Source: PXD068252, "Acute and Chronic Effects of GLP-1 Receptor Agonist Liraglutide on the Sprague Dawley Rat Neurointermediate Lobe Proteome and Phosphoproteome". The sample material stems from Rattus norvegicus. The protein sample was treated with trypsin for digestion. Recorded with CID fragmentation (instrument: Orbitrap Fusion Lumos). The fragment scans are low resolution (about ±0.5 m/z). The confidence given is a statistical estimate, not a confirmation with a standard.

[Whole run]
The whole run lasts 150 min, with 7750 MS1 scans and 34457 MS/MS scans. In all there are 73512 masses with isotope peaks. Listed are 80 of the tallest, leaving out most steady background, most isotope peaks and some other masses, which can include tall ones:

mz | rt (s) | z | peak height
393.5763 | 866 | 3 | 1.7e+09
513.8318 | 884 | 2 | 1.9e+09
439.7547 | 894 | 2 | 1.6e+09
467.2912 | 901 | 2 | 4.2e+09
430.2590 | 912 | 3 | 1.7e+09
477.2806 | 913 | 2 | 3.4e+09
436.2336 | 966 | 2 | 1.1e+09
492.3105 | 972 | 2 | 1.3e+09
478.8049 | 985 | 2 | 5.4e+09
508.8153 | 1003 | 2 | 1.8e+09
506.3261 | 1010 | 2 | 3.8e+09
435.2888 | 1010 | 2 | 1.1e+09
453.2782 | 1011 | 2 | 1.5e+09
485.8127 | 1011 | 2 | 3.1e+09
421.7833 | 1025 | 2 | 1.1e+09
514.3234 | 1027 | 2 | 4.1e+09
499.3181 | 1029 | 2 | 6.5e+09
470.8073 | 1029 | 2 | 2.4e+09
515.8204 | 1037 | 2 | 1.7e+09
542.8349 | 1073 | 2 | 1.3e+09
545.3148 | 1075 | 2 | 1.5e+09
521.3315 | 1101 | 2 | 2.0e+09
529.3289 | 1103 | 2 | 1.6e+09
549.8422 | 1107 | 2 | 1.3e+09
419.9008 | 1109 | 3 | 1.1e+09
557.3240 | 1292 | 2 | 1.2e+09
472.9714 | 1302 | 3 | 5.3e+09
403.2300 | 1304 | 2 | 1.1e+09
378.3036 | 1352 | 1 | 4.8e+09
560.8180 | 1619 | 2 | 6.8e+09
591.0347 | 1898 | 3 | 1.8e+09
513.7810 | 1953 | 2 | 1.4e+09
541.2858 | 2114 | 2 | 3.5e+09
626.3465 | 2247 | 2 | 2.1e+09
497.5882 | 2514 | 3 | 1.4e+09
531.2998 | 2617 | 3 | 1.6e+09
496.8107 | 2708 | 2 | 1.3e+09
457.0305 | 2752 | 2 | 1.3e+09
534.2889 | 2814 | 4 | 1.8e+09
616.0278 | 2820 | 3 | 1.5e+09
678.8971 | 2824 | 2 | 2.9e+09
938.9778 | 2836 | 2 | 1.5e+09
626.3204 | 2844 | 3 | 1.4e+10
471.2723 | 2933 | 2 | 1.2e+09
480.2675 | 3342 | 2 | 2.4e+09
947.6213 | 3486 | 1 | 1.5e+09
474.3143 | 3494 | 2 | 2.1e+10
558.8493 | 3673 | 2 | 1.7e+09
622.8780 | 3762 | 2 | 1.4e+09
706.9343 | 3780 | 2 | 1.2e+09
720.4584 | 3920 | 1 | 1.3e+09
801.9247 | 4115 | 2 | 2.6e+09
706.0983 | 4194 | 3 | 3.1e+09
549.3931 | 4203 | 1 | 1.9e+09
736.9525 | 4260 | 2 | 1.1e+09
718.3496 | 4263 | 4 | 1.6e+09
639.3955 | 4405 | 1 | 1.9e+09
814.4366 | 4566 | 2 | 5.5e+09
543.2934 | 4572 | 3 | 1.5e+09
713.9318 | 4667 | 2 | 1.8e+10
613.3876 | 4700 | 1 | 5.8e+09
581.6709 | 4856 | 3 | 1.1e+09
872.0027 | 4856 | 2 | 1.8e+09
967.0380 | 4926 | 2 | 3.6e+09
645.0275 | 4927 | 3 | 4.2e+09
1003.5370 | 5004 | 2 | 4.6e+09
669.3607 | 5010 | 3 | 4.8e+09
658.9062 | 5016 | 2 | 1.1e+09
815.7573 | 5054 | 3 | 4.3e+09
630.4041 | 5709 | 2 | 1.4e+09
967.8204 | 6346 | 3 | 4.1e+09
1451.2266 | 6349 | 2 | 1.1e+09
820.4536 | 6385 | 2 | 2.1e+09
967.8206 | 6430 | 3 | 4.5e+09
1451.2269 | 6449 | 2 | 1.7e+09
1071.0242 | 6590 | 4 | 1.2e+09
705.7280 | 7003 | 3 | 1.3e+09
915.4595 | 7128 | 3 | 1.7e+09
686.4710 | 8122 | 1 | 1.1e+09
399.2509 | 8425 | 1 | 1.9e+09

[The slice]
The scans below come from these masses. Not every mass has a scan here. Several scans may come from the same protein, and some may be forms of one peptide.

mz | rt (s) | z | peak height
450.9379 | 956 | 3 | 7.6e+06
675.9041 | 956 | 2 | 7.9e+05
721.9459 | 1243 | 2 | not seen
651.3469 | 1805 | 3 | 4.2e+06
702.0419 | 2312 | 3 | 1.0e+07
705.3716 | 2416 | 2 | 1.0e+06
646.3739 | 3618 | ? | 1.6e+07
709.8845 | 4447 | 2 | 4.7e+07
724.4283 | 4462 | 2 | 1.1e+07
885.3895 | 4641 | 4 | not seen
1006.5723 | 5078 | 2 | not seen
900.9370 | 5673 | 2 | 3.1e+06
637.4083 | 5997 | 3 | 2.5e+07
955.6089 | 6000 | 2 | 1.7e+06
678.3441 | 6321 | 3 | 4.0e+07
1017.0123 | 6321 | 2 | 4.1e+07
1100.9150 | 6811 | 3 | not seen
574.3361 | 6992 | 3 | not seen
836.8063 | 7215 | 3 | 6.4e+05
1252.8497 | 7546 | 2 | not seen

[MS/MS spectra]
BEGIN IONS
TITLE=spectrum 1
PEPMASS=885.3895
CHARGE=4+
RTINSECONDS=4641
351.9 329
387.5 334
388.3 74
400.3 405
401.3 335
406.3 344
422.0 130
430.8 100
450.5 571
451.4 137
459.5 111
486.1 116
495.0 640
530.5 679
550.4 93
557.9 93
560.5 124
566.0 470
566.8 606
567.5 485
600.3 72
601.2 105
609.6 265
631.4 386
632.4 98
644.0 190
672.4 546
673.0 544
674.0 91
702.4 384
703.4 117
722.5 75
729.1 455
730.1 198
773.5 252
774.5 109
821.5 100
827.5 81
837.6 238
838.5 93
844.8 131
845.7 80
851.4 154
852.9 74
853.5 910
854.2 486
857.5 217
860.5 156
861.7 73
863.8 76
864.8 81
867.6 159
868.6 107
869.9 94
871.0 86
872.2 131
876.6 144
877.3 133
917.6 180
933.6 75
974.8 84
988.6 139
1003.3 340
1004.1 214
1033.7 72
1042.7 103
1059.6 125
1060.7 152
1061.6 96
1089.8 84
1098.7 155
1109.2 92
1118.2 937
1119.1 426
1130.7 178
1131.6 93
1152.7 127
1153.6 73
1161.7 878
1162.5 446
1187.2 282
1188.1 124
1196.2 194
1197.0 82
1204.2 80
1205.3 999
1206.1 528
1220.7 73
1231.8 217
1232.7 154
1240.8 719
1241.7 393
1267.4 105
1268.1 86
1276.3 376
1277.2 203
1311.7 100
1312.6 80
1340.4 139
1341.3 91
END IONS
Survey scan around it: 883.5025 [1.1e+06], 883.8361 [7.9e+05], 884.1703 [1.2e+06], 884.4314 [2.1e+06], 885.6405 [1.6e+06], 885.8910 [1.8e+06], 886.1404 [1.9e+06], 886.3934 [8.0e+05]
Call: (tmtpro)-TPGAAASGAAASSNDGN(deam)C(cam)GC(cam)LPNPGTFEEC(cam)HR
Certainty: 0.75
Other possibilities: (tmtpro)-TPGAAASGAAASSN(deam)DGNC(cam)GC(cam)LPNPGTFEEC(cam)HR, 0.15; (tmtpro)-TPGAAASGAAASSNDGNC(cam)GC(cam)LPN(deam)PGTFEEC(cam)HR, 0.05
Peak annotations, assuming the first: b1 at 406.3, b3 at 560.5, y9 2+ at 566.8, y4 at 601.2, b4 at 631.4, b4 isotope at 632.4, y11 2+ at 672.4, b5 at 702.4, b5 isotope at 703.4, y12 2+ at 729.1, b6 at 773.5, b6 isotope at 774.5, b17 2+ at 853.5, b7 at 860.5, b7 isotope at 861.7, y6 at 877.3, b8 or y15 2+ at 917.6, b18 2+ at 933.6, y16 2+ at 974.8, b9 at 988.6, y17 2+ at 1003.3, b10 at 1059.6, b21 2+ at 1098.7, y19 2+ at 1118.2, b11 at 1130.7, b11 isotope at 1131.6, y20 2+ at 1161.7, b23 2+ at 1204.2, y21 2+ at 1205.3, y22 2+ at 1240.8, y23 2+ at 1276.3, y24 2+ at 1311.7, y25 2+ at 1340.4

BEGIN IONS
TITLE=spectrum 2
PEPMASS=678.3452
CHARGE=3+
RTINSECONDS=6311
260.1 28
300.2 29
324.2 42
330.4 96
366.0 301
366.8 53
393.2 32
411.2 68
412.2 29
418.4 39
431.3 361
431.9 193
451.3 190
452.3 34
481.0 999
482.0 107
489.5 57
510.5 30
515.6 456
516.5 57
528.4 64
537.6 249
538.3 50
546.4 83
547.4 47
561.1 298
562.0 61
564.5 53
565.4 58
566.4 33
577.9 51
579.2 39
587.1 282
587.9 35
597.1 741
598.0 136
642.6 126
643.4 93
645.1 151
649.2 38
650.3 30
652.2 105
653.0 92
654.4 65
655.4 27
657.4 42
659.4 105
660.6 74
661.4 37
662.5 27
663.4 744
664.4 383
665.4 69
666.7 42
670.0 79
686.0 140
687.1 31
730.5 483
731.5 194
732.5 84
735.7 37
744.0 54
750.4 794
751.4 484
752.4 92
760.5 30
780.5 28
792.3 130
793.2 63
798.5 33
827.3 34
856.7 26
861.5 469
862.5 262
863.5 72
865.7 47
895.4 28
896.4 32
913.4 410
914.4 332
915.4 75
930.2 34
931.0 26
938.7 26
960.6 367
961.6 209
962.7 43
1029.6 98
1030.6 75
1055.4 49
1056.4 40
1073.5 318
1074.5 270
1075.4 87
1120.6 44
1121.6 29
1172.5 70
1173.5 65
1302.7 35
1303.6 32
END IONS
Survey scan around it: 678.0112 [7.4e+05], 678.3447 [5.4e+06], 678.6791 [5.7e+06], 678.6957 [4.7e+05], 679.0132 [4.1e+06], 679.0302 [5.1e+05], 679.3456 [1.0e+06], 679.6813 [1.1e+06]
Call: (tmtpro)-LQLAMVC(cam)YSPDFER
Certainty: 0.99
Peak annotations: b3 2+ at 330.4, b4 2+ at 366.0, b1 at 418.4, b5 2+ at 431.3, y3 at 451.3, y3 isotope at 452.3, b6 2+ at 481.0, y8 2+ at 537.6, b2 at 546.4, b7 2+ at 561.1, y9 2+ at 587.1, b8 2+ at 642.6, y10 2+ at 652.2, b3 at 659.4, y5 at 663.4, y5 isotope at 664.4, b9 2+ at 686.0, b4 at 730.5, b4 isotope at 731.5, y6 at 750.4, y6 isotope at 751.4, b11 2+ at 792.3, b5 at 861.5, b5 isotope at 862.5, y7 at 913.4, b6 at 960.6, b6 isotope at 961.6, y8 at 1073.5, y8 isotope at 1074.5, b7 at 1120.6, b7 isotope at 1121.6, y9 at 1172.5, y9 isotope at 1173.5

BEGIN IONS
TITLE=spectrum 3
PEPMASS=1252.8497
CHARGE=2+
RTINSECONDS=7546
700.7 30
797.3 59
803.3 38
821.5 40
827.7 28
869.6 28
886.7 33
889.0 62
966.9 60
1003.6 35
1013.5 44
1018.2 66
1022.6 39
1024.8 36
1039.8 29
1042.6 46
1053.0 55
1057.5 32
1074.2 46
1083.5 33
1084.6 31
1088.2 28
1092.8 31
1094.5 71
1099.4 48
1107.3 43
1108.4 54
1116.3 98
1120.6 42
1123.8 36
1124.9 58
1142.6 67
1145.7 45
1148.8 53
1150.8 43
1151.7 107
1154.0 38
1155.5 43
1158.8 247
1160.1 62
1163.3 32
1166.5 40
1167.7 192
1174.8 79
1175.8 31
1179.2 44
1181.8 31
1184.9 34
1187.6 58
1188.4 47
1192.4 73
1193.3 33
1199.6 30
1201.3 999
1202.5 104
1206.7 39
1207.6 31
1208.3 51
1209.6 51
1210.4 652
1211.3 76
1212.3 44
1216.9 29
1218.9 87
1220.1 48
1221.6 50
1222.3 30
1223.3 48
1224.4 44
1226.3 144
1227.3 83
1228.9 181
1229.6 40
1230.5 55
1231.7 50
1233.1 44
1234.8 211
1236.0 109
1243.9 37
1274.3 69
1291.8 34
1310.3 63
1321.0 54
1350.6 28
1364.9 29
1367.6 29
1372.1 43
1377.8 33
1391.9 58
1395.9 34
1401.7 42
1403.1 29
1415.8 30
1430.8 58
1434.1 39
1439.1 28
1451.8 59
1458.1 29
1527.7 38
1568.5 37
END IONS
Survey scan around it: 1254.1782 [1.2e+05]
Call: no confident match

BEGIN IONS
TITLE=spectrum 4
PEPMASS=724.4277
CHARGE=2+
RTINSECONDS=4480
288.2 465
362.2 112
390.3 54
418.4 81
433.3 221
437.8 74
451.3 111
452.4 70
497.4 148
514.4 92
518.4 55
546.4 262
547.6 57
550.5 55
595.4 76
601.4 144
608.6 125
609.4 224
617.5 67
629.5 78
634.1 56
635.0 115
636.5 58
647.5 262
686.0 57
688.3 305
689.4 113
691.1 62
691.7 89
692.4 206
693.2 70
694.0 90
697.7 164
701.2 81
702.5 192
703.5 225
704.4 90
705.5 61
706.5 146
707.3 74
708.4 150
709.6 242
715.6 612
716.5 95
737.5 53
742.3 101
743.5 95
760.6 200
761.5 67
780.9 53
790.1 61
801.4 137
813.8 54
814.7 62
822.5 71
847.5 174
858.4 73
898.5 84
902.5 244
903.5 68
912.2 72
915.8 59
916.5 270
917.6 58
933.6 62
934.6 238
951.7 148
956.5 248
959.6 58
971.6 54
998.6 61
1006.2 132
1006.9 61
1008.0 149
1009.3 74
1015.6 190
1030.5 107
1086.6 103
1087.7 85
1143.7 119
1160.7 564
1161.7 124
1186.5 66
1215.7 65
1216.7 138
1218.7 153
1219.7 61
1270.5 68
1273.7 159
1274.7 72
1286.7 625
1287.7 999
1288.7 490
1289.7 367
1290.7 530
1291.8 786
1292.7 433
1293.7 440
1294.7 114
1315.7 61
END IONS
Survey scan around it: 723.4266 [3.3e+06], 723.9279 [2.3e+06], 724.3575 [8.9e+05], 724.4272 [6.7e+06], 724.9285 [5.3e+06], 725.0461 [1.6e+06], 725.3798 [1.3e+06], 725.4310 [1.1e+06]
Call: (tmtpro)-GALTLSSPEIR
Certainty: 0.99
Peak annotations: y2 at 288.2, b1 at 362.2, b2 at 433.3, y4 at 514.4, a3 at 518.4, b3 at 546.4, b3 isotope at 547.6, y5 at 601.4, b4-H2O at 629.5, b4 at 647.5, y6 at 688.3, y6 isotope at 689.4, prec-H2O 2+ at 715.6, b5 at 760.6, b5 isotope at 761.5, y7 at 801.4, b6 at 847.5, y8 at 902.5, y8 isotope at 903.5, b7-H2O at 916.5, b7-H2O isotope at 917.6, b7 at 934.6, y9-NH3 at 998.6, y9 at 1015.6, y10 at 1086.6, y10 isotope at 1087.7, b9 at 1160.7, b9 isotope at 1161.7, b10 at 1273.7, b10 isotope at 1274.7

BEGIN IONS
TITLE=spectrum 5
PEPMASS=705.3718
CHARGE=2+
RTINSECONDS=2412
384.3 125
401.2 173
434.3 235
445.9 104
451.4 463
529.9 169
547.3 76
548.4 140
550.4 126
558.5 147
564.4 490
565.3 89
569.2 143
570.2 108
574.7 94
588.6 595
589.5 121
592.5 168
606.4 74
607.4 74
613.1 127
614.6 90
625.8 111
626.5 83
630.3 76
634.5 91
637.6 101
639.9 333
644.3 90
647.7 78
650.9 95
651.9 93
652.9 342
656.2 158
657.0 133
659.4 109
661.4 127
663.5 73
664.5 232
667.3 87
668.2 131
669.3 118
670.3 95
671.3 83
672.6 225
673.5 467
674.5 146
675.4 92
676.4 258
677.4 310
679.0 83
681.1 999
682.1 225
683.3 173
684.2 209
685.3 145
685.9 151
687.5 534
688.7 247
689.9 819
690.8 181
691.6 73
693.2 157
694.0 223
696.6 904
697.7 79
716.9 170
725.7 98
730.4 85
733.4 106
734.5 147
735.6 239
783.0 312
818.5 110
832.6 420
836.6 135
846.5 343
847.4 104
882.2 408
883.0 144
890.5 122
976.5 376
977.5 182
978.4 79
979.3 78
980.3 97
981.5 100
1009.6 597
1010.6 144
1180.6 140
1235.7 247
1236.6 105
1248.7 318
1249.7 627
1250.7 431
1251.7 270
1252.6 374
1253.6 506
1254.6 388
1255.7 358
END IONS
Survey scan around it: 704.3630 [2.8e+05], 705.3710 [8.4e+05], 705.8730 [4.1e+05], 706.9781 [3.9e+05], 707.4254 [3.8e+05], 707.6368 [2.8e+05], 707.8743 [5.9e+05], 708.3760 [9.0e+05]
Call: (tmtpro)-ENQGLYPER
Certainty: 0.99
Peak annotations: y3 at 401.2, b1 at 434.3, y4-NH3 at 547.3, b2 at 548.4, y4 at 564.4, y4 isotope at 565.3, b3-NH3 or y5-H2O at 659.4, b3 at 676.4, y5 at 677.4, prec-H2O 2+ at 696.6, b4 at 733.4, y6 at 734.5, b5 at 846.5, b5 isotope at 847.4, y8 at 976.5, y8 isotope at 977.5, b6 at 1009.6, b6 isotope at 1010.6, b8 at 1235.7, b8 isotope at 1236.6

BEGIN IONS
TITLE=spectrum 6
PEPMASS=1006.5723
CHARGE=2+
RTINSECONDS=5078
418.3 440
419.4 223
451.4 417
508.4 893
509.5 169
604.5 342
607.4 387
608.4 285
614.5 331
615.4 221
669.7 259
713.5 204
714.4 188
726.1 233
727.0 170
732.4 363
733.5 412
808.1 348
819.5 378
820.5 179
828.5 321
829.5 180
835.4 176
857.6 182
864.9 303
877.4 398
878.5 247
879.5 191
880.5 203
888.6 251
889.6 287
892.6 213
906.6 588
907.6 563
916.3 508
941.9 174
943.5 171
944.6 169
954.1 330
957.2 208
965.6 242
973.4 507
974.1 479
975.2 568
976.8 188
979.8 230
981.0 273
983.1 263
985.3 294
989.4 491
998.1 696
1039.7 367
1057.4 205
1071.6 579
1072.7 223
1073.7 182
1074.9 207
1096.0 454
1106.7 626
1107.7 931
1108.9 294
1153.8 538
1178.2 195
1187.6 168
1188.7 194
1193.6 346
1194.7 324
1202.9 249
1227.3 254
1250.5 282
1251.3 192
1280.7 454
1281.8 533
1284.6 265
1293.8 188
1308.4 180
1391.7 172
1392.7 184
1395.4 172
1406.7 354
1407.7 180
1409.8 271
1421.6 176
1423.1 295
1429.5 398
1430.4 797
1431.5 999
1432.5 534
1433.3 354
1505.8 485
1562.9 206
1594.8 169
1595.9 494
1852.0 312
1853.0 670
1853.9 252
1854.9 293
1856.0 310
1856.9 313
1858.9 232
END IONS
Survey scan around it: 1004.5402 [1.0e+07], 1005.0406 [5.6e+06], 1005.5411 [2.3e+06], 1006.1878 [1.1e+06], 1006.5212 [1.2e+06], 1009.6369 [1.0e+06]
Call: (tmtpro)-LSVQSSPEC(cam)IVGK(tmtpro)
Certainty: 0.99
Peak annotations: b1 at 418.3, y1 at 451.4, y2 at 508.4, y2 isotope at 509.5, b3 at 604.5, y3 at 607.4, b4 at 732.4, b5 at 819.5, b5 isotope at 820.5, y5 at 880.5, b6-H2O at 888.6, b6-NH3 at 889.6, b6 at 906.6, y7 at 1106.7, y8 at 1193.6, y8 isotope at 1194.7, y9 at 1280.7, y10-NH3 at 1391.7, y10-NH3 isotope at 1392.7, y12 at 1594.8

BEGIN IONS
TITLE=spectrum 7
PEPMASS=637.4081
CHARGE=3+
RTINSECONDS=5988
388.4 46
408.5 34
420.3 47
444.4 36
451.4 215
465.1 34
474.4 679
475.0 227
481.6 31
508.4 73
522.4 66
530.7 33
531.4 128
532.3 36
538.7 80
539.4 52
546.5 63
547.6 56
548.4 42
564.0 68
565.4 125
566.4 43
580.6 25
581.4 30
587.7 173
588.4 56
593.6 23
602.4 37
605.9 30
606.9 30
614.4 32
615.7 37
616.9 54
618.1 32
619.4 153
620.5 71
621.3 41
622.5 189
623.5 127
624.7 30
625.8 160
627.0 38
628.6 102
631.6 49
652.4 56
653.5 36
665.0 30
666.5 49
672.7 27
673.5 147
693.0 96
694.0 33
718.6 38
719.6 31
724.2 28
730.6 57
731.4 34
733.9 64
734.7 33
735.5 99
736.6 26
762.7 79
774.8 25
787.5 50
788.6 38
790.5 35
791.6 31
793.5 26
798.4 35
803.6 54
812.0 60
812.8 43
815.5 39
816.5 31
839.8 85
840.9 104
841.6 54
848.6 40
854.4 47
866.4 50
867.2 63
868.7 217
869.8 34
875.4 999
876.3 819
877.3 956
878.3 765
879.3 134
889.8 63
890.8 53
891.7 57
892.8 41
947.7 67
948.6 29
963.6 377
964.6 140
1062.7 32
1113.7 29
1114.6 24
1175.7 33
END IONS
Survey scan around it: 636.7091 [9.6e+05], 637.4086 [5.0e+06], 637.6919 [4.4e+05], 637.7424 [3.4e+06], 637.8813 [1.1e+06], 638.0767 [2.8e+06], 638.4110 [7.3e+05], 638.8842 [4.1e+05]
Call: (tmtpro)-GLFIIDAK(tmtpro)GVLR
Certainty: 0.99
Peak annotations: y4 at 444.4, y6 2+ at 474.4, b3 at 622.5, b4 at 735.5, b4 isotope at 736.6, b5 at 848.6, b11 2+ at 868.7, y6 at 947.7, y6 isotope at 948.6, b6 at 963.6, b6 isotope at 964.6, y7 at 1062.7, y8 at 1175.7

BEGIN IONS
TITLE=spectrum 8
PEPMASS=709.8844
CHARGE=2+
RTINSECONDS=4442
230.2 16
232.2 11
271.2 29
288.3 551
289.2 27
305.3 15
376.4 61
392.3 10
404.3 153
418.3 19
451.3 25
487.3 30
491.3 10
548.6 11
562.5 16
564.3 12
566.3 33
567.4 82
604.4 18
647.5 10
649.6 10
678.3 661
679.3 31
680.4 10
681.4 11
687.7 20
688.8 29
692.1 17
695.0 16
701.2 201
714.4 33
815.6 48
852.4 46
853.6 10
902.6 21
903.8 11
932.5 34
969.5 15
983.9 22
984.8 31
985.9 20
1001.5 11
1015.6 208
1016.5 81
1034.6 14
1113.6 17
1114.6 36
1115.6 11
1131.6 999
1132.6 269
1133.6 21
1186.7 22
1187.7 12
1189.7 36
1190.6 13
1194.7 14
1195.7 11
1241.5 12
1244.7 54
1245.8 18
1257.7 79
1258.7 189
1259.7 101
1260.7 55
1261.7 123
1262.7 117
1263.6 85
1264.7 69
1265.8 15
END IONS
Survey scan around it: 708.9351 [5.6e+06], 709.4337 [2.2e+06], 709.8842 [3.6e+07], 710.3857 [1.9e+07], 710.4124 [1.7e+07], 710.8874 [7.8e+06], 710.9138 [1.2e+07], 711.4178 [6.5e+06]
Call: (tmtpro)-VYFTSNDIR
Certainty: 0.99
Peak annotations: y2-NH3 at 271.2, y2 at 288.3, a1 at 376.4, b1 at 404.3, b2 at 567.4, prec-H2O 2+ at 701.2, b3 at 714.4, b4 at 815.6, y7 at 852.4, y7 isotope at 853.6, b5 at 902.6, b5 isotope at 903.8, y8 at 1015.6, b7-NH3 at 1114.6, b7-NH3 isotope at 1115.6, b7 at 1131.6, b7 isotope at 1132.6, b8 at 1244.7, b8 isotope at 1245.8

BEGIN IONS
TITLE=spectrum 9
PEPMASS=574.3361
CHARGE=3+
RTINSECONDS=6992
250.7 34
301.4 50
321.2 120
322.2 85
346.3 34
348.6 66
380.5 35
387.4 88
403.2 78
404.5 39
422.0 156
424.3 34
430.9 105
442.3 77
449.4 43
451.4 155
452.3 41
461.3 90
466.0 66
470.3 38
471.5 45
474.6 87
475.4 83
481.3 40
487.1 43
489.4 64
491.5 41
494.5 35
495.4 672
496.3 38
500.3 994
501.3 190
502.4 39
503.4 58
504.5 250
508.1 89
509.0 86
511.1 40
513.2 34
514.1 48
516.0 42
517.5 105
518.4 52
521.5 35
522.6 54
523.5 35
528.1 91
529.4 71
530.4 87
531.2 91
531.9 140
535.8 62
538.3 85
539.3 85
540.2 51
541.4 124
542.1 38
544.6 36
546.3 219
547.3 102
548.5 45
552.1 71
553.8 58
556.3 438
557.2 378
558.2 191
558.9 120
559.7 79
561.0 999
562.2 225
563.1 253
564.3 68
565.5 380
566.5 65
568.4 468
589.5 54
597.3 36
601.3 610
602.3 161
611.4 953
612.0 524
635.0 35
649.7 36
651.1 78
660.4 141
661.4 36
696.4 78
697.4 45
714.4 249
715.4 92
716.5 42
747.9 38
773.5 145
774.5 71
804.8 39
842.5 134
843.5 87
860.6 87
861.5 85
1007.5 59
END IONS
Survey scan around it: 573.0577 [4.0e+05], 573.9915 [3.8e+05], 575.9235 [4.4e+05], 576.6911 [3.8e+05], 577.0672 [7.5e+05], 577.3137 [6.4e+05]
Call: (tmtpro)-EILLSFLTPGGNR
Certainty: 0.99
Peak annotations: y3 at 346.3, y4 at 403.2, b6-H2O 2+ at 495.4, y5 at 500.3, y5 isotope at 501.3, b6 2+ at 504.5, y10 2+ at 531.2, b7 2+ at 561.0, prec-H2O 3+ at 568.4, y6 at 601.3, y6 isotope at 602.3, b8 2+ at 611.4, b3 at 660.4, b3 isotope at 661.4, y7 at 714.4, y7 isotope at 715.4, b4 at 773.5, b4 isotope at 774.5, b5-H2O at 842.5, b5-H2O isotope at 843.5, b5 at 860.6, b6 at 1007.5

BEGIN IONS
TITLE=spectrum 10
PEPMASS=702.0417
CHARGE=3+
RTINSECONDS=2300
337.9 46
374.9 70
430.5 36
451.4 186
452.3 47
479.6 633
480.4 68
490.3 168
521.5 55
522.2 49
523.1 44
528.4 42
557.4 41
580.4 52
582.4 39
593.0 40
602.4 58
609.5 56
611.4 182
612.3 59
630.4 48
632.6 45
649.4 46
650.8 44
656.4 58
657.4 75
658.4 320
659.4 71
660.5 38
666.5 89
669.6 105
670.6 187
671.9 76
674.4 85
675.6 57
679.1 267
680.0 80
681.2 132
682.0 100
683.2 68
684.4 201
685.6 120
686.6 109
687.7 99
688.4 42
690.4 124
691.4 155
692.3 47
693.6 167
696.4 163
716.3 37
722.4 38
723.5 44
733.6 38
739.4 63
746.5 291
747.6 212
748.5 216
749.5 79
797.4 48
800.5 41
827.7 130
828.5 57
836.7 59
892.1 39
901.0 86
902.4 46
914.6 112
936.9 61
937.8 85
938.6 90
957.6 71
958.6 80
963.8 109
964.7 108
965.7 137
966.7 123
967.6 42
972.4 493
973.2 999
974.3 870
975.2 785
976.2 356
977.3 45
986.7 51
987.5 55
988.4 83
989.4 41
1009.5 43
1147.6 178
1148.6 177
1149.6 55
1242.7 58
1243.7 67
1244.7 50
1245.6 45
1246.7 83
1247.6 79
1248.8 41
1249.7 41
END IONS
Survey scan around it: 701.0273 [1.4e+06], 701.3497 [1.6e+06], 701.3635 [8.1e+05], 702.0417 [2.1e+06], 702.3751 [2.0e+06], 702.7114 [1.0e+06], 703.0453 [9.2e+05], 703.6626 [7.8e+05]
Call: (tmtpro)-NVRPADSGTYQC(cam)K(tmtpro)
Certainty: 0.95
Peak annotations: y1 at 451.4, y1 isotope at 452.3, b6 2+ at 479.6, a2 at 490.3, y2 at 611.4, y2 isotope at 612.3, y9-H2O 2+ at 658.4, b3 at 674.4, prec-H2O 3+ at 696.4, y3 at 739.4, b12 2+ at 827.7, y4 at 902.4, b6 at 957.6, y7 at 1147.6

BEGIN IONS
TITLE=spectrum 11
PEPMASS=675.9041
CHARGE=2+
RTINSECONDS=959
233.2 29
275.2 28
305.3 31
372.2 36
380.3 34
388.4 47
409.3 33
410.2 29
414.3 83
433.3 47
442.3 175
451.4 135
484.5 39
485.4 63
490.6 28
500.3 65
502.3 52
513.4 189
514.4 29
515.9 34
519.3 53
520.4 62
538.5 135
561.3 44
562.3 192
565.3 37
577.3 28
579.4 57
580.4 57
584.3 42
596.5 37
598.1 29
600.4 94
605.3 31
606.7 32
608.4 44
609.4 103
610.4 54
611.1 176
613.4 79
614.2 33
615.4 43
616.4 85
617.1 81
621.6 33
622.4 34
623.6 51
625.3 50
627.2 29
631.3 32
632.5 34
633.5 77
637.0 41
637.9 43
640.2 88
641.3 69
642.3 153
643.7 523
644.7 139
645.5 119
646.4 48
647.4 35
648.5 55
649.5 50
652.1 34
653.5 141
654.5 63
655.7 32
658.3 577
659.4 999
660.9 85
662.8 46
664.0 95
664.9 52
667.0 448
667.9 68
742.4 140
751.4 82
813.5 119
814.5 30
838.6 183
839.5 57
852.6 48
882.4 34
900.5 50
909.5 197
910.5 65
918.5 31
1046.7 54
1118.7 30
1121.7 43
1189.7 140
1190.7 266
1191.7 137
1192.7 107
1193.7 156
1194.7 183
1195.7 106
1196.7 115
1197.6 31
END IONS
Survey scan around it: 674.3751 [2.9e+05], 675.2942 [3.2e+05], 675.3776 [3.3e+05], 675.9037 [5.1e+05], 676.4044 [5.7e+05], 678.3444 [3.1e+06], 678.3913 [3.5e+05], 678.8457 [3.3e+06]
Call: (tmtpro)-HASAAASK(tmtpro)
Certainty: 0.98
Peak annotations: a1 at 414.3, y1-H2O at 433.3, b1 at 442.3, y1 at 451.4, a2 at 485.4, b2 at 513.4, b2 isotope at 514.4, y2-H2O at 520.4, y2 at 538.5, b3 at 600.4, y3 at 609.4, y3 isotope at 610.4, b4-H2O at 653.5, b4-H2O isotope at 654.5, prec-H2O 2+ at 667.0, b5 at 742.4, y5 at 751.4, b6 at 813.5, b6 isotope at 814.5, y6 at 838.6, y6 isotope at 839.5, b7-H2O at 882.4, b7 at 900.5, y7 at 909.5, y7 isotope at 910.5

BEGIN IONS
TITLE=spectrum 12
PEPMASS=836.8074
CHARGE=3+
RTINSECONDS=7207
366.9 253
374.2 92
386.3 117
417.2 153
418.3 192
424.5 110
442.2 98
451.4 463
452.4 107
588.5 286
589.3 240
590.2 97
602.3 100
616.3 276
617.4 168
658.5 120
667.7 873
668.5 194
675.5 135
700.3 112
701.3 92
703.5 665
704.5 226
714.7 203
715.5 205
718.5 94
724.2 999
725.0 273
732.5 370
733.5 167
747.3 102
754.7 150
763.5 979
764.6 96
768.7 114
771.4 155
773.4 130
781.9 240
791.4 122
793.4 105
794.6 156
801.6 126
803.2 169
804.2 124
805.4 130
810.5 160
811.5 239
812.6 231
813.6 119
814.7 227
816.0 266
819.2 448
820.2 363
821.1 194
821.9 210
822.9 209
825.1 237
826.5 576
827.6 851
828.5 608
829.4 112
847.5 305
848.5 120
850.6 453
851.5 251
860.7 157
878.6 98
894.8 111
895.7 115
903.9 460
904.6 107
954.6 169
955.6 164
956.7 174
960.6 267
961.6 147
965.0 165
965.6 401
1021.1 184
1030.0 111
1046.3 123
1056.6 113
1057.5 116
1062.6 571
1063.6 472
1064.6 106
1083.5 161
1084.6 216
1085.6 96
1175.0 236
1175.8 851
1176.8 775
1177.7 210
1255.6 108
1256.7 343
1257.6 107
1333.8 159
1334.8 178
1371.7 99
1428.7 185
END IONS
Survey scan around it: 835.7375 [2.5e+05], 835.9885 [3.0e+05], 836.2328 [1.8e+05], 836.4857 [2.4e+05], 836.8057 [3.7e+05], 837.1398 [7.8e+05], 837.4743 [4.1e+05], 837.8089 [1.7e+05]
Call: (tmtpro)-LGLDFPN(deam)LPYLIDGSHK(tmtpro)
Certainty: 0.95
Peak annotations: y4 2+ at 366.9, b1 at 418.3, y5 2+ at 424.5, y1 at 451.4, y1 isotope at 452.4, y2 or b3 at 588.5, y9 2+ at 667.7, y3 at 675.5, b4 at 703.5, b4 isotope at 704.5, b10 2+ at 718.5, y10 2+ at 724.2, y4 at 732.5, y4 isotope at 733.5, y5 at 847.5, y5 isotope at 848.5, b5 at 850.6, b5 isotope at 851.5, y13 2+ at 903.9, y6 at 960.6, y6 isotope at 961.6, y16 2+ at 1046.3, b7 at 1062.6, b7 isotope at 1063.6, b8 at 1175.8, b8 isotope at 1176.8, y9 at 1333.8

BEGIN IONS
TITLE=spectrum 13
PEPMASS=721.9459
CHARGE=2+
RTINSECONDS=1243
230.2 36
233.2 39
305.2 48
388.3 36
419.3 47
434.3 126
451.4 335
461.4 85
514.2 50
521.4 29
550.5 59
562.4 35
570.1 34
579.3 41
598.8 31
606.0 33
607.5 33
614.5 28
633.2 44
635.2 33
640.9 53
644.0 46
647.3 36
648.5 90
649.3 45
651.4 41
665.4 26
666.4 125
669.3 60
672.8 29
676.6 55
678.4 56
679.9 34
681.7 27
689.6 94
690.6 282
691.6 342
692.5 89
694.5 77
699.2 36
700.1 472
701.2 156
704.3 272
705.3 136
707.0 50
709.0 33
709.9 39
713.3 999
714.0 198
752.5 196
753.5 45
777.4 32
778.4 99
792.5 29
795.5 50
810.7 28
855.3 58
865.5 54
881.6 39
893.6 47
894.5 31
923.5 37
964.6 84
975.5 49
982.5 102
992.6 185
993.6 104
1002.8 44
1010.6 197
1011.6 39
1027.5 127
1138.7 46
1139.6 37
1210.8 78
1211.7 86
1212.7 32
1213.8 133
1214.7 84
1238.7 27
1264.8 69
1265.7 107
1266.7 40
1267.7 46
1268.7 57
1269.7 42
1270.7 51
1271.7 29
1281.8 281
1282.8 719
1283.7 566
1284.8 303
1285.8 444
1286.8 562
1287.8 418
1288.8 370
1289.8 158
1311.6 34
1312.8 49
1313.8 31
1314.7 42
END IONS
Call: (tmtpro)-RTETTVK(tmtpro)
Certainty: 0.95
Peak annotations: y1-NH3 at 434.3, y1 at 451.4, b1 at 461.4, y2 at 550.5, b2 at 562.4, y3 at 651.4, b3 at 691.6, b3 isotope at 692.5, prec-H2O 2+ at 713.3, y4 at 752.5, y4 isotope at 753.5, b4 at 792.5, y5 at 881.6, b5 at 893.6, b5 isotope at 894.5, y6-H2O or a6 at 964.6, b6-NH3 at 975.5, y6 at 982.5, b6 at 992.6, b6 isotope at 993.6

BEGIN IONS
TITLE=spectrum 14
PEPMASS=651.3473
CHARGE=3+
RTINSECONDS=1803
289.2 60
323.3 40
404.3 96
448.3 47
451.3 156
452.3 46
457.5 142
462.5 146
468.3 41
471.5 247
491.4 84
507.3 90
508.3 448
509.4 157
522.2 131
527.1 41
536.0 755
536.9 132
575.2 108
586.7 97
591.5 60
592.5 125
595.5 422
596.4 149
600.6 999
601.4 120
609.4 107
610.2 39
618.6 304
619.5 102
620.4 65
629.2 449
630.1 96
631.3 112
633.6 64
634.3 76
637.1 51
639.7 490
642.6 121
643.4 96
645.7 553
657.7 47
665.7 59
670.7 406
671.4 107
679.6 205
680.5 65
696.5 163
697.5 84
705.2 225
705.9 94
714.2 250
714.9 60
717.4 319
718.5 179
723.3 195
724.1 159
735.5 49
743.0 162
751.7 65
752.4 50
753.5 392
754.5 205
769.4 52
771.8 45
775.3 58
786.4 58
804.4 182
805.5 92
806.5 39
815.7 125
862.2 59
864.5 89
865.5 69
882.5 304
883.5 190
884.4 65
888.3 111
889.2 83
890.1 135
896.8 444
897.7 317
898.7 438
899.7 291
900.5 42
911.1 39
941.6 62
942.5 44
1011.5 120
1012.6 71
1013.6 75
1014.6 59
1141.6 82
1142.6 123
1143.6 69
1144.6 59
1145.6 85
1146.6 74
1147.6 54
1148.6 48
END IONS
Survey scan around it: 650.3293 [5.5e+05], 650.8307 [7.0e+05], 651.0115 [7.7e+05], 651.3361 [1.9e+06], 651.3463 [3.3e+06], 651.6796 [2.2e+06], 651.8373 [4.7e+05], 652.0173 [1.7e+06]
Call: (tmtpro)-VSPESHEEGTSGK(tmtpro)
Certainty: 0.99
Peak annotations: b1 at 404.3, y1 at 451.3, y1 isotope at 452.3, b6 2+ at 471.5, b2 at 491.4, y2 at 508.3, y2 isotope at 509.4, b7 2+ at 536.0, y3 at 595.5, y3 isotope at 596.4, b8 2+ at 600.6, y9 2+ at 618.6, b9 2+ at 629.2, prec-H2O 3+ at 645.7, b10 2+ at 679.6, y4 at 696.5, y4 isotope at 697.5, b4 at 717.4, b4 isotope at 718.5, y5-H2O at 735.5, y5 at 753.5, y5 isotope at 754.5, b5-H2O at 786.4, b5 at 804.4, b5 isotope at 805.5, y6 at 882.5, y6 isotope at 883.5, b6 at 941.6, b6 isotope at 942.5, y7 at 1011.5, y7 isotope at 1012.6

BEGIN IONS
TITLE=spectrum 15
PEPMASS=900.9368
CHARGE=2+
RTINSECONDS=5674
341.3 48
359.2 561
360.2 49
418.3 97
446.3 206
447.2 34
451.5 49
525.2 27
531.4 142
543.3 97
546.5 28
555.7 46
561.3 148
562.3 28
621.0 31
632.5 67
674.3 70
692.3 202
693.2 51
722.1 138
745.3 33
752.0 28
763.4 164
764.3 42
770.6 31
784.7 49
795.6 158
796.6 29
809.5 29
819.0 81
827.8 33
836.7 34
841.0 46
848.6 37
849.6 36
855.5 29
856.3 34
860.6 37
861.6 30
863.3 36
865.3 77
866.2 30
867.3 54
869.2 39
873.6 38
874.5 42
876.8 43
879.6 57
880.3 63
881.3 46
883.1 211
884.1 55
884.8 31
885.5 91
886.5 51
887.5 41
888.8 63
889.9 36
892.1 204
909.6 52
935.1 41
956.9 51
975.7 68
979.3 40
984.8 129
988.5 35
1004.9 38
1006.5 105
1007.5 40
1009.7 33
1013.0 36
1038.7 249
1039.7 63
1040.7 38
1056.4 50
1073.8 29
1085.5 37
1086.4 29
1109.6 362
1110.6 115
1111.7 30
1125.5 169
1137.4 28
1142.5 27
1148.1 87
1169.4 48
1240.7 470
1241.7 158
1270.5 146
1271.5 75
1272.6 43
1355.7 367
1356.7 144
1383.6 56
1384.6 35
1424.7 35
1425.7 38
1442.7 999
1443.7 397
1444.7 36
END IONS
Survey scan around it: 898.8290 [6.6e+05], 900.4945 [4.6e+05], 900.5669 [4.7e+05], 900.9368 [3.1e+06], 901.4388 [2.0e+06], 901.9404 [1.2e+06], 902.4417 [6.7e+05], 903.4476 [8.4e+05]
Call: (tmtpro)-IITYNEAMDSPDQ
Certainty: 0.99
Peak annotations: y3-H2O at 341.3, y3 at 359.2, y3 isotope at 360.2, b1 at 418.3, y4 at 446.3, y4 isotope at 447.2, b2 at 531.4, y5-H2O at 543.3, y5 at 561.3, y5 isotope at 562.3, b3 at 632.5, y6-H2O at 674.3, y6 at 692.3, y6 isotope at 693.2, y7-H2O at 745.3, y7 at 763.4, y7 isotope at 764.3, b4 at 795.6, b4 isotope at 796.6, prec-H2O 2+ at 892.1, b5 at 909.6, y9 at 1006.5, y9 isotope at 1007.5, b6 at 1038.7, b6 isotope at 1039.7, b7 at 1109.6, b7 isotope at 1110.6, y10 at 1169.4, b8 at 1240.7, b8 isotope at 1241.7, y11 at 1270.5, y11 isotope at 1271.5, b9 at 1355.7, b9 isotope at 1356.7, y12 at 1383.6, y12 isotope at 1384.6, b10-H2O at 1424.7, b10-NH3 at 1425.7, b10 at 1442.7, b10 isotope at 1443.7

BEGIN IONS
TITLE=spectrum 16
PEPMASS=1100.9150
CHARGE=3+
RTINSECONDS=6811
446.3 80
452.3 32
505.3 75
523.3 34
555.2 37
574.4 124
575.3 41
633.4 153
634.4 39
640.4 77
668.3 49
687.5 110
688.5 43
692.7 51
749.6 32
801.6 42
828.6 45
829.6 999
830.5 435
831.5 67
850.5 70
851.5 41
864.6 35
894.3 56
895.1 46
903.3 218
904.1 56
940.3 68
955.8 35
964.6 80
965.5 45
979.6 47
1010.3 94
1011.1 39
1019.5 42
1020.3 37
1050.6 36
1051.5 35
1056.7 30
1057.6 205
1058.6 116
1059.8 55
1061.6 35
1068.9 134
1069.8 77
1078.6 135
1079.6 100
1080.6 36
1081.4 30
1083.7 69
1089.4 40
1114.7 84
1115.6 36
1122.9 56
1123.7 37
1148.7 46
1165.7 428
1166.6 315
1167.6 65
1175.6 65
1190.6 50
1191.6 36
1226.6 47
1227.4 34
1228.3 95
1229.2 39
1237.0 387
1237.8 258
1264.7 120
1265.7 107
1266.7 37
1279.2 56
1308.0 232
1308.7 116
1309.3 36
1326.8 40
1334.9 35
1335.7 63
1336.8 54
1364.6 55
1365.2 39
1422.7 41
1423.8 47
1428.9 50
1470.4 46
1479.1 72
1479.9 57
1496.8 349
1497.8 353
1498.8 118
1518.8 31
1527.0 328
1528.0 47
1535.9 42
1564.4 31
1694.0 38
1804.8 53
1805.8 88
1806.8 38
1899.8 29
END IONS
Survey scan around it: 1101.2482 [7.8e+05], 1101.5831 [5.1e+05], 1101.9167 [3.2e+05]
Call: (tmtpro)-TVQPVPMGPDGLPVDASAVSNNYIQTLGR
Certainty: 0.99
Peak annotations: y4 at 446.3, b2 at 505.3, y5 at 574.4, y5 isotope at 575.3, b3 at 633.4, b3 isotope at 634.4, y6 at 687.5, y6 isotope at 688.5, a5 at 801.6, b5 at 829.6, b5 isotope at 830.5, y7 at 850.5, y7 isotope at 851.5, y17 2+ at 903.3, y8 at 964.6, y8 isotope at 965.5, b18-H2O 2+ at 1010.3, b7 at 1057.6, b7 isotope at 1058.6, y9-NH3 at 1061.6, b19 2+ at 1068.9, y9 at 1078.6, y9 isotope at 1079.6, b8 at 1114.7, b8 isotope at 1115.6, y10 at 1165.7, y10 isotope at 1166.6, y24 2+ at 1237.0, y11 at 1264.7, y11 isotope at 1265.7, b23 2+ at 1308.0, b10-H2O at 1308.7, b10 at 1326.8, y26 2+ at 1334.9, y12 at 1335.7, y12 isotope at 1336.8, y13 at 1422.7, b12 at 1496.8, b12 isotope at 1497.8

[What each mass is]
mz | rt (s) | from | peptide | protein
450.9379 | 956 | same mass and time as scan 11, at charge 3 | (tmtpro)-HASAAASK(tmtpro) | Nufip2
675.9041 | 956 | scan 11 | (tmtpro)-HASAAASK(tmtpro) | Nufip2
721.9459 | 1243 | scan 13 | (tmtpro)-RTETTVK(tmtpro) | Ctnnd1
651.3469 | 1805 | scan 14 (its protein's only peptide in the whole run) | (tmtpro)-VSPESHEEGTSGK(tmtpro) | Lpcat2 (rests on one peptide)
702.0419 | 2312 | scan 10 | (tmtpro)-NVRPADSGTYQC(cam)K(tmtpro) | Cxadrl1
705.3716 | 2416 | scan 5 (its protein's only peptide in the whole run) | (tmtpro)-ENQGLYPER | Wdr73 (rests on one peptide)
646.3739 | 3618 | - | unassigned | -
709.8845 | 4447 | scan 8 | (tmtpro)-VYFTSNDIR | Cxadrl1
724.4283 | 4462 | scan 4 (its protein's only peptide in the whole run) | (tmtpro)-GALTLSSPEIR | Dis3 (rests on one peptide)
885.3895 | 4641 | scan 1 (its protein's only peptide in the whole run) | (tmtpro)-TPGAAASGAAASSNDGN(deam)C(cam)GC(cam)LPNPGTFEEC(cam)HR (site uncertain) | Tomm40 (rests on one peptide)
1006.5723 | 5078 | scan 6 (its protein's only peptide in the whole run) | (tmtpro)-LSVQSSPEC(cam)IVGK(tmtpro) | F13a1 (rests on one peptide)
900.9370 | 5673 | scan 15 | (tmtpro)-IITYNEAMDSPDQ | Nufip2
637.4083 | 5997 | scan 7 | (tmtpro)-GLFIIDAK(tmtpro)GVLR | Prdx2
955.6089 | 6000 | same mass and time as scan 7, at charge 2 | (tmtpro)-GLFIIDAK(tmtpro)GVLR | Prdx2
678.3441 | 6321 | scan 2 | (tmtpro)-LQLAMVC(cam)YSPDFER | Gstm2
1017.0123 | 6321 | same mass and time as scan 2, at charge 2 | (tmtpro)-LQLAMVC(cam)YSPDFER | Gstm2
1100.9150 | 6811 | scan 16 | (tmtpro)-TVQPVPMGPDGLPVDASAVSNNYIQTLGR | Ctnnd1
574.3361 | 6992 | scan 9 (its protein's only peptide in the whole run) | (tmtpro)-EILLSFLTPGGNR | Tcp11l2 (rests on one peptide)
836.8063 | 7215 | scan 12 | (tmtpro)-LGLDFPN(deam)LPYLIDGSHK(tmtpro) | Gstm2 (or a close relative)
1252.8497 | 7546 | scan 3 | unassigned | -

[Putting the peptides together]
- Scans 2 and 12: 2 peptides of Glutathione S-transferase Mu 2 (Gstm2, P08010). These scans cover residues 53-69 and 109-122 of its 218 residues. 1 of the peptides could also come from a close relative.
- Scans 8 and 10: 2 peptides of Coxsackie virus and adenovirus receptor-like 1 (Cxadrl1, G3V9H2). These scans cover residues 110-122 and 217-225 of its 390 residues.
- Scans 11 and 15: 2 peptides of Nuclear FMR1 interacting protein 2 (Nufip2, A0ABK0LC18). These scans cover residues 322-329 and 679-691 of its 691 residues.
- Scans 13 and 16: 2 peptides of Catenin delta 1 (Ctnnd1, A0ABK0LIE1). These scans cover residues 136-142 and 152-180 of its 967 residues.